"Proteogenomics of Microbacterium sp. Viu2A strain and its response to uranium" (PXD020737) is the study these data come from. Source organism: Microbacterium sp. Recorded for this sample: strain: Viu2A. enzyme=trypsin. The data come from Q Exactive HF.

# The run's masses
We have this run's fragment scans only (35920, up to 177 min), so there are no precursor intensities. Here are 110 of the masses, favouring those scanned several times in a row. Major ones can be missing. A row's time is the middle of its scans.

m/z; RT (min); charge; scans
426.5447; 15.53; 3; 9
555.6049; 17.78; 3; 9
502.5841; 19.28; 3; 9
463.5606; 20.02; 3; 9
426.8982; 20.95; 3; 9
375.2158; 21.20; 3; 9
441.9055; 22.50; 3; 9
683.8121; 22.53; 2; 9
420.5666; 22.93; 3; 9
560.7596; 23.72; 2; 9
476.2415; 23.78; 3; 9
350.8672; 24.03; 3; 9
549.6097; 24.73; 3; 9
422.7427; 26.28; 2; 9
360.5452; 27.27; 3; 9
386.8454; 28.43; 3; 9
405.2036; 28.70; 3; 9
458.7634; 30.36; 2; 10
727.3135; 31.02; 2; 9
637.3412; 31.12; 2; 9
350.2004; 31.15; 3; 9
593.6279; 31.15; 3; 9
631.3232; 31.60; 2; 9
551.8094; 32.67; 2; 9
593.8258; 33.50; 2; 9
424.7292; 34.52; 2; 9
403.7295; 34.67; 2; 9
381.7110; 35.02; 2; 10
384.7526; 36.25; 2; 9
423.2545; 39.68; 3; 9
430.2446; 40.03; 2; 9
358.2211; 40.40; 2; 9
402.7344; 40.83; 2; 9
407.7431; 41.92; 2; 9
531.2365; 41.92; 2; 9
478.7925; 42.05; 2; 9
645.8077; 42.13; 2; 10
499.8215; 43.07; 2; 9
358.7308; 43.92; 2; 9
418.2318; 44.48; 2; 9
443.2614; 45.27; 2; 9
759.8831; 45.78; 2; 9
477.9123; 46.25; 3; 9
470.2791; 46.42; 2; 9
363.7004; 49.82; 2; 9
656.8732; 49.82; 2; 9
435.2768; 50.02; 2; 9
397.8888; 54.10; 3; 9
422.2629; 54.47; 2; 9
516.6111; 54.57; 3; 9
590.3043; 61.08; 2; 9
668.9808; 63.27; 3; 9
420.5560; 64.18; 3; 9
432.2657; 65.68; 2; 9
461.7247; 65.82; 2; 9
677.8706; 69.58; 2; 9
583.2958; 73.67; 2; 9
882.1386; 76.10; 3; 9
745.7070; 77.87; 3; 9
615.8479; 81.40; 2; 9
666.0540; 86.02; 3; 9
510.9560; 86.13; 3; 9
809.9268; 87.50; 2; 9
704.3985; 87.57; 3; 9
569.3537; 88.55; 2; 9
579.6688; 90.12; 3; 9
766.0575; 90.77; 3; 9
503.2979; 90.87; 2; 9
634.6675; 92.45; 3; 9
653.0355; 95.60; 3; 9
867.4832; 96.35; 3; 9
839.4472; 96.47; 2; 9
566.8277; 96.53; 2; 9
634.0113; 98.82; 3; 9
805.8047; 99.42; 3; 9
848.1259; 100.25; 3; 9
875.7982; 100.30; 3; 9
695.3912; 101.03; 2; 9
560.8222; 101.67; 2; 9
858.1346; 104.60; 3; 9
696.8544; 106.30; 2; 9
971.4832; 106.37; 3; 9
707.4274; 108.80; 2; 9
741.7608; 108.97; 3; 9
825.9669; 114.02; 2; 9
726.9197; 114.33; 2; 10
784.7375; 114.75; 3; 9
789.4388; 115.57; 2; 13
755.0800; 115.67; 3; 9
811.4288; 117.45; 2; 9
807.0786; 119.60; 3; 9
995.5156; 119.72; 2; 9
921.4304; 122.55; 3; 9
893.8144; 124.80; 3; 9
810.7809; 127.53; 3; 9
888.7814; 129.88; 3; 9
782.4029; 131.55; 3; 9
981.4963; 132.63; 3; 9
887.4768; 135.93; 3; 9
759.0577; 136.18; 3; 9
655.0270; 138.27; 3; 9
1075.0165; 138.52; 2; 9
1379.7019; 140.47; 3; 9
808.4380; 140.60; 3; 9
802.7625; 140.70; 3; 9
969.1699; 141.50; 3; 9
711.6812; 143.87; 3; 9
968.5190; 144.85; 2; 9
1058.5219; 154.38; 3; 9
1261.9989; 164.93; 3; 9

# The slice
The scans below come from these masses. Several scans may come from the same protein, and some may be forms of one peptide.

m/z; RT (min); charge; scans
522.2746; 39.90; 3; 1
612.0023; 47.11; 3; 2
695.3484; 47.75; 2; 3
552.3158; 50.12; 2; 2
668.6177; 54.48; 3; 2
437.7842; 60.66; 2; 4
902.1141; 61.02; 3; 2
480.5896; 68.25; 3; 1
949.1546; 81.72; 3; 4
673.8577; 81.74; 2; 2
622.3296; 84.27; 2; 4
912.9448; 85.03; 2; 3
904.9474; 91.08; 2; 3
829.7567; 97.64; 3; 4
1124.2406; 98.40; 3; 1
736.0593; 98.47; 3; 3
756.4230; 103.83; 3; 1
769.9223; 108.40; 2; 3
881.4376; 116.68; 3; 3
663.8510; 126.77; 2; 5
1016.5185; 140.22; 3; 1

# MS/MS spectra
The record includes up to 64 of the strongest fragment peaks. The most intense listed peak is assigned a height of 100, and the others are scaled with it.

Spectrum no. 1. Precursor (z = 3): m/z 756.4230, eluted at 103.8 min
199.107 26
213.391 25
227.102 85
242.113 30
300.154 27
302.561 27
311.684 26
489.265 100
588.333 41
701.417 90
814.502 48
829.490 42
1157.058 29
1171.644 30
Fragment annotation: y5 at 489.265 | y6 at 588.333 | y7 at 701.417 | y8 at 814.502 | b3-H2O at 242.113 | internal PE-CO at 199.107 | internal PE at 227.102 | internal VEA at 300.154
Candidate sequences:
#1 ATSIVEAVPEVAGQTILVN[+0.9840]GVAK 55%
#2 something unlisted 45%
Protein: Aminotransferase (F6W70_03125, A0AAD3ZZ84, Microbacterium maritypicum), if the peptide is right

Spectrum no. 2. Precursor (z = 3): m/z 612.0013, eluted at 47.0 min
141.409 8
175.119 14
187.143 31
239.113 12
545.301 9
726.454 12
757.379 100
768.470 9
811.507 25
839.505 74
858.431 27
Fragment annotation: y1 at 175.119 | y4 at 545.301 | y6 at 757.379 | y7 at 858.431 | b7 at 768.470 | b8 at 839.505 | a8 at 811.507 | internal HT at 239.113
Candidate sequences:
#1 IRVQLSAAHTPDQIER 90%
Protein: 2-amino-3-ketobutyrate coenzyme A ligase (kbl, A0AAD3X5W5, Microbacterium maritypicum)

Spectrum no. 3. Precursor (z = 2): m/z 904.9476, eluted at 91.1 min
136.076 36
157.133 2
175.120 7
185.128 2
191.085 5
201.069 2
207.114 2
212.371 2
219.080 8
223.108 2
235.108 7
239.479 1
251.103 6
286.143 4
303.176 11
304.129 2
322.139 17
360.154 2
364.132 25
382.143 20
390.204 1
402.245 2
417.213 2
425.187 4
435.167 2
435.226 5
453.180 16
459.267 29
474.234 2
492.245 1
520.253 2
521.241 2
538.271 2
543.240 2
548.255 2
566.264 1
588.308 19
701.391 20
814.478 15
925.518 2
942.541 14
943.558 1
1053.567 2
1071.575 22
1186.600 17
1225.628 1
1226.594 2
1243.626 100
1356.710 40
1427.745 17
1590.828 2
Fragment annotation: y1 at 175.120 | y2 at 303.176 | y3 at 402.245 | y4 at 459.267 | y5 at 588.308 | y6 at 701.391 | y7 at 814.478 | y8 at 942.541 | y9 at 1071.575 | y10 at 1186.600 | y11 at 1243.626 | y12 at 1356.710 | y13 at 1427.745 | b2 at 219.080 | b3 at 382.143 | b4 at 453.180 | b5 at 566.264 | y8-NH3 at 925.518 | y9-H2O at 1053.567 | y11-H2O at 1225.628 | y11-NH3 at 1226.594 | b2-H2O at 201.069 | b3-H2O at 364.132 | b4-H2O at 435.167 | b5-H2O at 548.255 | a2 at 191.085 | a4 at 425.187 | a5 at 538.271 | internal AL-CO at 157.133 | internal AL at 185.128 | internal YA-CO at 207.114 | internal SY-CO at 223.108 | internal YA at 235.108 | internal SY at 251.103 | internal SYA-H2O at 304.129 | internal SYA at 322.139 | internal SYAL at 435.226 | imm Y at 136.076
Candidate sequences:
#1 MSYALGDEQLLEGVQR 99%
Protein: Aminotransferase (F6W70_03125, A0AAD3ZZ84, Microbacterium maritypicum)

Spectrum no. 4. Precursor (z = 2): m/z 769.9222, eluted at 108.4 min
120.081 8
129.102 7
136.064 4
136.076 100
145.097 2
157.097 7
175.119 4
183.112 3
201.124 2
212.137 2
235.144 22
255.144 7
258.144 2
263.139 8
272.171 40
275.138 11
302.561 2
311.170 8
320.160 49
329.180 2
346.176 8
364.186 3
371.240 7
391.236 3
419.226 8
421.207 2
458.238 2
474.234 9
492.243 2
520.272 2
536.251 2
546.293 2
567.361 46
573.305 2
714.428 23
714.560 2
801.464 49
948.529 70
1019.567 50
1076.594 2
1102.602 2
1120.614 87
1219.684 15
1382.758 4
Fragment annotation: y1 at 175.119 | y2 at 272.171 | y3 at 371.240 | y5 at 567.361 | y6 at 714.428 | y7 at 801.464 | y8 at 948.529 | y9 at 1019.567 | y10 at 1120.614 | y11 at 1219.684 | y12 at 1382.758 | b2 at 157.097 | b3 at 320.160 | b4 at 419.226 | b5 at 520.272 | y2-NH3 at 255.144 | y10-H2O at 1102.602 | b6-H2O at 573.305 | a2 at 129.102 | a4 at 391.236 | internal VT-H2O at 183.112 | internal VT at 201.124 | internal VY-CO at 235.144 | internal VY at 263.139 | internal YVT-H2O at 346.176 | internal YVT at 364.186 | imm F at 120.081 | imm Y at 136.076
Candidate sequences:
#1 GVYVTAFSFPVVPR 99%
Protein: 2-amino-3-ketobutyrate coenzyme A ligase (kbl, A0AAD3X5W5, Microbacterium maritypicum)

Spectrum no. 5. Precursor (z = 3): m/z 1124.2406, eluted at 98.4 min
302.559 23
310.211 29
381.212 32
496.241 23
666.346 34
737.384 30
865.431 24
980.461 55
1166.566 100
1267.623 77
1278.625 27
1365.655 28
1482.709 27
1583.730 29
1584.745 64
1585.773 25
Fragment annotation: y3 at 381.212 | y4 at 496.241 | y6 at 666.346 | y7 at 737.384 | y8 at 865.431 | y9 at 980.461 | y11 at 1166.566 | y12 at 1267.623 | y14 at 1482.709 | y15 at 1583.730 | y30++ at 1585.773 | b12 at 1278.625 | b13 at 1365.655 | internal PVL at 310.211
Candidate sequences:
#1 VTFTSSDNANKLSPVLITSQTSVDQAGLDSFK 90%
Protein: Beta sliding clamp (MLI01_01620, A0A4Y4B4R4, Microbacterium maritypicum)

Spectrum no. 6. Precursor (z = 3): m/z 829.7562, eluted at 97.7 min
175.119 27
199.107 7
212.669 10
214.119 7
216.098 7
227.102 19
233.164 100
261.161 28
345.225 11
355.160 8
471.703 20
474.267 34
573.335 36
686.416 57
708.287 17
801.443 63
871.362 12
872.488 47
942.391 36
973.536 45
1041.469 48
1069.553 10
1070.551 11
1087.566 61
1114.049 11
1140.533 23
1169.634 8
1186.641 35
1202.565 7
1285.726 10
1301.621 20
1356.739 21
Fragment annotation: y1 at 175.119 | y3 at 345.225 | y4 at 474.267 | y5 at 573.335 | y6 at 686.416 | y7 at 801.443 | y8 at 872.488 | y9 at 973.536 | y10 at 1087.566 | y11 at 1186.641 | y12 at 1285.726 | y13 at 1356.739 | y20++ at 1114.049 | b2 at 261.161 | b10 at 1202.565 | b11 at 1301.621 | y10-H2O at 1069.553 | y10-NH3 at 1070.551 | y11-NH3 at 1169.634 | a2 at 233.164 | internal PE-CO at 199.107 | internal VN at 214.119 | internal NT at 216.098 | internal PE at 227.102 | internal PEQ at 355.160
Candidate sequences:
#1 LFPEQTDHYAVVNTADLVEAVR 99%
Protein: Beta sliding clamp (MLI01_01620, A0A4Y4B4R4, Microbacterium maritypicum)

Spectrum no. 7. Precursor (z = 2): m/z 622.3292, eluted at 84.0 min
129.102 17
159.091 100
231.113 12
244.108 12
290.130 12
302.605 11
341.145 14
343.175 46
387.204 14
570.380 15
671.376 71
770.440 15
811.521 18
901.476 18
Fragment annotation: y7 at 671.376 | y8 at 770.440 | y9 at 901.476 | b3 at 343.175 | a2 at 129.102 | internal GW at 244.108 | internal GPAD at 341.145 | imm W at 159.091
Candidate sequences:
#1 VGWMVGPADAIK 90%
Protein: Aminotransferase (F6W70_03125, A0AAD3ZZ84, Microbacterium maritypicum)

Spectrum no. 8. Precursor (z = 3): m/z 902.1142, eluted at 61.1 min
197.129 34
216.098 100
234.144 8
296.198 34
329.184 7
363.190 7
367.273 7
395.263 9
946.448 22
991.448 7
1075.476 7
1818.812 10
Fragment annotation: y2 at 234.144 | y3 at 363.190 | y9 at 946.448 | y10 at 1075.476 | y17 at 1818.812 | y18++ at 991.448 | b2 at 216.098 | b3 at 329.184 | internal PV at 197.129 | internal PVV at 296.198 | internal PVVV at 395.263
Candidate sequences:
#1 TNIPVVVYPDASHHVEPSNADVESK 90%
Protein: Glutaredoxin family protein (NMQ05_02665, A0ACD4B7T9, Microbacterium maritypicum)

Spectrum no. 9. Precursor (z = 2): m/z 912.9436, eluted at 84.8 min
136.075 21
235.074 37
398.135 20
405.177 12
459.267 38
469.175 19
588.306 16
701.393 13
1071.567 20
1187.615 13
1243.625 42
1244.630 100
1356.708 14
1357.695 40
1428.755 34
Relative to scan 3, this peptide measures about 15.99 Da heavier. Recurring here: scan 3's y4, y5, y6, y9, y11 and y12. Moved by the same mass: scan 3's b2 to 235.074, b3 to 398.135, b4 to 469.175.
Fragment annotation: y4 at 459.267 | y5 at 588.306 | y6 at 701.393 | y9 at 1071.567 | y11 at 1243.625 | y12 at 1356.708 | b2 at 235.074 | b3 at 398.135 | b4 at 469.175 | b4-CH4SO at 405.177 | imm Y at 136.075
Candidate sequences:
#1 M[+15.9949]SYALGDEQLLEGVQR 99%
Protein: Aminotransferase (F6W70_03125, A0AAD3ZZ84, Microbacterium maritypicum)

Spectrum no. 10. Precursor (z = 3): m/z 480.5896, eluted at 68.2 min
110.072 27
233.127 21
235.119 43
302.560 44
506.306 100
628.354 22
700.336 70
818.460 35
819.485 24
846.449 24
Fragment annotation: y4 at 506.306 | b5 at 700.336 | internal PH at 235.119 | imm H at 110.072
Candidate sequences:
#1 EWLRDPHFALR 60%
#2 something unlisted 40%
Protein: Oxidoreductase (MLI01_14720, A0A4Y4B8P7, Microbacterium maritypicum), if the peptide is right

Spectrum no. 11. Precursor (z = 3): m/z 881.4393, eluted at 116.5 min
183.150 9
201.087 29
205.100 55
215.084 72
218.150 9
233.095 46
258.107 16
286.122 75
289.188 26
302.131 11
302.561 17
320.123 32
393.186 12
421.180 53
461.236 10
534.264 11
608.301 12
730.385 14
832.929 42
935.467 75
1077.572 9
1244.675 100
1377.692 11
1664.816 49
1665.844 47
Fragment annotation: y2 at 218.150 | y3 at 289.188 | y5 at 461.236 | y6 at 608.301 | y9 at 935.467 | y12 at 1244.675 | y16++ at 832.929 | b2 at 233.095 | b2-H2O at 215.084 | b3-H2O at 286.122 | a2 at 205.100 | internal AE at 201.087 | internal AEG at 258.107 | internal GFD at 320.123 | internal PGEH at 421.180
Candidate sequences:
#1 MTAEGFDLLPGEHPIVPVMFGDAAK 90%
Protein: 2-amino-3-ketobutyrate coenzyme A ligase (kbl, A0AAD3X5W5, Microbacterium maritypicum)

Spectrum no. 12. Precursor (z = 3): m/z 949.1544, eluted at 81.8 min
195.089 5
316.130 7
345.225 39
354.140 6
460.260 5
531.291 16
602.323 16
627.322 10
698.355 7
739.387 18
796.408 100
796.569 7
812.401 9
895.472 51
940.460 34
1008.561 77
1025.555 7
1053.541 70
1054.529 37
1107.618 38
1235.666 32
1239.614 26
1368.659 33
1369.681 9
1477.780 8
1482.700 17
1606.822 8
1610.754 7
Fragment annotation: y3 at 345.225 | y4 at 460.260 | y5 at 531.291 | y6 at 602.323 | y7 at 739.387 | y8 at 796.408 | y9 at 895.472 | y10 at 1008.561 | y11 at 1107.618 | y12 at 1235.666 | y14 at 1477.780 | y15 at 1606.822 | b5 at 627.322 | b6 at 698.355 | b7 at 812.401 | b8 at 940.460 | b9 at 1053.541 | b10 at 1239.614 | b11 at 1368.659 | b12 at 1482.700 | b13 at 1610.754 | internal GH at 195.089 | internal WE at 316.130
Candidate sequences:
#1 RLQNDANQLWENQQVLVGHAADVAR 99%
Protein: DNA helicase (MLI01_01330, A0A4Y4B0K4, Microbacterium maritypicum)

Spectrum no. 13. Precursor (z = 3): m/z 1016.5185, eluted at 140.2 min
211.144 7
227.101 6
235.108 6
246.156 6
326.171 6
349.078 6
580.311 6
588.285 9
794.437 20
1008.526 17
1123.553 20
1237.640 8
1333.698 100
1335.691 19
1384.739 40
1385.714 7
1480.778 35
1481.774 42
Fragment annotation: -
Candidate sequences: unidentified

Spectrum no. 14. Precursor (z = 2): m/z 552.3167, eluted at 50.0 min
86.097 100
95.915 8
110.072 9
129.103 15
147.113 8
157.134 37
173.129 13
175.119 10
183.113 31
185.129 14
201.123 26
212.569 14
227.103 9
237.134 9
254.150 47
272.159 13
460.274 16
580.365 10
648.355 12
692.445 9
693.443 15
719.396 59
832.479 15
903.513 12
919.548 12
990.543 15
Fragment annotation: y1 at 147.113 | y6 at 648.355 | y7 at 719.396 | y8 at 832.479 | y9 at 903.513 | y10 at 990.543 | b2 at 201.123 | b3 at 272.159 | y1-H2O at 129.103 | b2-H2O at 183.113 | b3-H2O at 254.150 | a2 at 173.129 | internal AI-CO at 157.134 | internal AI at 185.129 | imm L/I at 86.097
Candidate sequences:
#1 LSAIAESATLK 99%
Protein: Aminotransferase (F6W70_03125, A0AAD3ZZ84, Microbacterium maritypicum)

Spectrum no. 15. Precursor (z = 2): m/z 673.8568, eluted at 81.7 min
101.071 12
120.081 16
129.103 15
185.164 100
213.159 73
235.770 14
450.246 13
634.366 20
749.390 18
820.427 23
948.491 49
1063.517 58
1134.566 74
Fragment annotation: y4 at 450.246 | y6 at 634.366 | y7 at 749.390 | y8 at 820.427 | y10 at 948.491 | y11 at 1063.517 | y12 at 1134.566 | b2 at 213.159 | a2 at 185.164 | imm F at 120.081
Candidate sequences:
#1 VLADGAADAIFAGR 99%
Protein: Oxidoreductase (MLI01_14720, A0A4Y4B8P7, Microbacterium maritypicum)

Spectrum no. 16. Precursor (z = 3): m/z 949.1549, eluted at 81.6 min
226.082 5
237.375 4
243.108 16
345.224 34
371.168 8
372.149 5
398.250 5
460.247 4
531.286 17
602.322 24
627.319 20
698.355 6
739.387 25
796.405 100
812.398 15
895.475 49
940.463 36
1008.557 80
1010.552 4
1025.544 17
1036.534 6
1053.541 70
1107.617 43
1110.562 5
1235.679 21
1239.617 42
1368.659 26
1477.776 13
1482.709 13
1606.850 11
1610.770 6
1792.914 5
The same precursor as scan 12 and at about the same time. Shared peaks include scan 12's y7, y8, y9, y10, y11, y12, y14 and y15.
Fragment annotation: y3 at 345.224 | y4 at 460.247 | y5 at 531.286 | y6 at 602.322 | y7 at 739.387 | y8 at 796.405 | y9 at 895.475 | y10 at 1008.557 | y11 at 1107.617 | y12 at 1235.679 | y14 at 1477.776 | y15 at 1606.850 | y16 at 1792.914 | b3 at 398.250 | b5 at 627.319 | b6 at 698.355 | b7 at 812.398 | b8 at 940.463 | b9 at 1053.541 | b10 at 1239.617 | b11 at 1368.659 | b12 at 1482.709 | b13 at 1610.770 | b17++ at 1025.544 | b9-NH3 at 1036.534 | internal QN at 243.108 | internal NQQ at 371.168 | internal ENQ at 372.149
Candidate sequences:
#1 RLQNDANQLWENQQVLVGHAADVAR 99%
Protein: DNA helicase (MLI01_01330, A0A4Y4B0K4, Microbacterium maritypicum)

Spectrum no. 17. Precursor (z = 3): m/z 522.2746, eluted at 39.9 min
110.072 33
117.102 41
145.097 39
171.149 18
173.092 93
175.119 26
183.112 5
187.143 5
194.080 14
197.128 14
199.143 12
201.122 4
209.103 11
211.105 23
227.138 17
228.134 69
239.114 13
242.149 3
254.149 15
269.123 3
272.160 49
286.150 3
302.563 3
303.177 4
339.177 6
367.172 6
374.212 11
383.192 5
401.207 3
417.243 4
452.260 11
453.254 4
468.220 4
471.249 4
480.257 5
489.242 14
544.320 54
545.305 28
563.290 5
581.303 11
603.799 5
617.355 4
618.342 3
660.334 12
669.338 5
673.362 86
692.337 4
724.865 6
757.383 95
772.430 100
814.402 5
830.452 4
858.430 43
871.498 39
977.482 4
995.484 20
Compared with scan 2, the neutral mass is about 269.18 Da lighter. Shared peaks include scan 2's y1, y4, y6 and y7.
Fragment annotation: y1 at 175.119 | y3 at 417.243 | y4 at 545.305 | y5 at 660.334 | y6 at 757.383 | y7 at 858.430 | y8 at 995.484 | y12++ at 669.338 | b2 at 228.134 | b9++ at 453.254 | y2-H2O at 286.150 | y8-H2O at 977.482 | y8-H2O++ at 489.242 | y11-H2O++ at 603.799 | y13-NH3++ at 724.865 | b2-NH3 at 211.105 | internal SAAH at 367.172 | imm H at 110.072
Candidate sequences:
#1 VQLSAAHTPDQIER 99%
Protein: 2-amino-3-ketobutyrate coenzyme A ligase (kbl, A0AAD3X5W5, Microbacterium maritypicum)
Likely also present: TAVVEGLAQR/2 at m/z 522.30, with b2 at 173.092 | b3 at 272.160 | y2 at 303.177 | y3 at 374.212 | y5 at 544.320 | y6 at 673.362 | y7 at 772.430 | y8 at 871.498

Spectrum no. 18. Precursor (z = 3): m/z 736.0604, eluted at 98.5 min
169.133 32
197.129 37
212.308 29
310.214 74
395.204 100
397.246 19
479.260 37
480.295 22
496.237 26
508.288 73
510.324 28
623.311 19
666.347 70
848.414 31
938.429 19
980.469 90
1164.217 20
Against scan 5, this peptide measures about 1164.54 Da lighter. Recurring here: scan 5's y4, y6 and y9.
Fragment annotation: y4 at 496.237 | y6 at 666.347 | y9 at 980.469 | b4 at 397.246 | b5 at 510.324 | y8-NH3 at 848.414 | internal PVL at 310.214
Candidate sequences:
#1 LSPVLITSQTSVDQAGLDSFK 90%
Protein: Beta sliding clamp (MLI01_01620, A0A4Y4B4R4, Microbacterium maritypicum)

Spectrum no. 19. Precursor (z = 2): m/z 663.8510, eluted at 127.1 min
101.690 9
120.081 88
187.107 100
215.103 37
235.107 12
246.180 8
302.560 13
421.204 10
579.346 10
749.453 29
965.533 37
Fragment annotation: y2 at 246.180 | y5 at 579.346 | y7 at 749.453 | y9 at 965.533 | b2 at 215.103 | a2 at 187.107 | internal FS at 235.107 | imm F at 120.081
Candidate sequences:
#1 DVFSEAVSFVVK 90%
Protein: Beta sliding clamp (MLI01_01620, A0A4Y4B4R4, Microbacterium maritypicum)

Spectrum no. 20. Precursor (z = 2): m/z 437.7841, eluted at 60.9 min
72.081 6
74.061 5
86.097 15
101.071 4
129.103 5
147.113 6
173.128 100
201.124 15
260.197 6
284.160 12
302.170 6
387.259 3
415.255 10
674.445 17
Fragment annotation: y1 at 147.113 | y2 at 260.197 | y6 at 674.445 | y7++ at 387.259 | b2 at 201.124 | b3 at 302.170 | y1-H2O at 129.103 | b3-H2O at 284.160 | a1 at 74.061 | a2 at 173.128 | internal TSLL at 415.255 | imm V at 72.081 | imm L/I at 86.097
Candidate sequences:
#1 TVTSLLIK 99%
Protein: Beta sliding clamp (MLI01_01620, A0A4Y4B4R4, Microbacterium maritypicum)

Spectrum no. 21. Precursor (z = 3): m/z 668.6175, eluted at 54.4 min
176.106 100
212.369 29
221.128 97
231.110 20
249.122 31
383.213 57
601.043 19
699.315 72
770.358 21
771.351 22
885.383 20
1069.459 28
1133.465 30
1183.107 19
Fragment annotation: y3 at 383.213 | y7 at 699.315 | y8 at 770.358 | y9 at 885.383 | y11 at 1133.465 | b2 at 249.122 | y11-CH4SO at 1069.459 | b2-H2O at 231.110 | a2 at 221.128
Candidate sequences:
#1 FTFSSDSVTM[+15.9949]DASGGDHAR 90%
Protein: Beta sliding clamp (MLI01_01620, A0A4Y4B4R4, Microbacterium maritypicum)

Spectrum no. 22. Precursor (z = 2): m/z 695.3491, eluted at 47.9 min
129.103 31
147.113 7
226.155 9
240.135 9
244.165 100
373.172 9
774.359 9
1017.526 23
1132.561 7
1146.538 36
Fragment annotation: y1 at 147.113 | y2 at 244.165 | y9 at 1017.526 | y10 at 1132.561 | b3 at 373.172 | b10 at 1146.538 | y1-H2O at 129.103 | y2-H2O at 226.155 | b2-H2O at 240.135
Candidate sequences:
#1 KEDPALETFDPK 90%
Protein: Xylose transport system permease protein XylH (MLI01_25330, A0A4Y4B780, Microbacterium maritypicum)

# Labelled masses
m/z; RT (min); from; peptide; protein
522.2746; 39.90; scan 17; VQLSAAHTPDQIER; kbl
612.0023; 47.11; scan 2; IRVQLSAAHTPDQIER; kbl
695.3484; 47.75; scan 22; KEDPALETFDPK; Xylose transport system permease protein XylH (A0A4Y4B780)
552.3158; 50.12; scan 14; LSAIAESATLK; Aminotransferase (A0AAD3ZZ84)
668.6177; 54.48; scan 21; FTFSSDSVTM[+15.9949]DASGGDHAR; Beta sliding clamp (A0A4Y4B4R4)
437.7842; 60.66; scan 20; TVTSLLIK; Beta sliding clamp (A0A4Y4B4R4)
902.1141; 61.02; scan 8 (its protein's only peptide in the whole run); TNIPVVVYPDASHHVEPSNADVESK; Glutaredoxin family protein (A0ACD4B7T9) (rests on one peptide)
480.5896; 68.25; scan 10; EWLRDPHFALR (uncertain); Oxidoreductase (A0A4Y4B8P7), if the peptide is right
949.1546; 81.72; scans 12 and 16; RLQNDANQLWENQQVLVGHAADVAR; DNA helicase (A0A4Y4B0K4)
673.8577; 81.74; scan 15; VLADGAADAIFAGR; Oxidoreductase (A0A4Y4B8P7)
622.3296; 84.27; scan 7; VGWMVGPADAIK; Aminotransferase (A0AAD3ZZ84)
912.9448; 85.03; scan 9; M[+15.9949]SYALGDEQLLEGVQR; Aminotransferase (A0AAD3ZZ84)
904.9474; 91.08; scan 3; MSYALGDEQLLEGVQR; Aminotransferase (A0AAD3ZZ84)
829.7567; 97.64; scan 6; LFPEQTDHYAVVNTADLVEAVR; Beta sliding clamp (A0A4Y4B4R4)
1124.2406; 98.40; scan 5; VTFTSSDNANKLSPVLITSQTSVDQAGLDSFK; Beta sliding clamp (A0A4Y4B4R4)
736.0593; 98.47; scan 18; LSPVLITSQTSVDQAGLDSFK; Beta sliding clamp (A0A4Y4B4R4)
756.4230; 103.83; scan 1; ATSIVEAVPEVAGQTILVN[+0.9840]GVAK (uncertain); Aminotransferase (A0AAD3ZZ84), if the peptide is right
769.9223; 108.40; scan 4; GVYVTAFSFPVVPR; kbl
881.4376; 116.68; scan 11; MTAEGFDLLPGEHPIVPVMFGDAAK; kbl
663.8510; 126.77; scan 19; DVFSEAVSFVVK; Beta sliding clamp (A0A4Y4B4R4)
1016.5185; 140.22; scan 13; unlabelled; -

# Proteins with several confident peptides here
- Scans 2, 4, 11 and 17: 4 peptides of 2-amino-3-ketobutyrate coenzyme A ligase (kbl, A0AAD3X5W5, Microbacterium maritypicum). These scans cover residues 310-334, 346-359 and 364-379 of its 392 residues.
- Scans 3, 7, 9 and 14: 3 peptides of Aminotransferase (F6W70_03125, A0AAD3ZZ84, Microbacterium maritypicum). These scans cover residues 11-21, 251-262 and 378-393 of its 399 residues. Scan 1 may belong here too.
- Scans 5, 6, 18, 19, 20 and 21: 6 peptides of Beta sliding clamp (MLI01_01620, A0A4Y4B4R4, Microbacterium maritypicum). These scans cover residues 8-19, 232-239, 248-269, 283-301 and 339-370 of its 380 residues.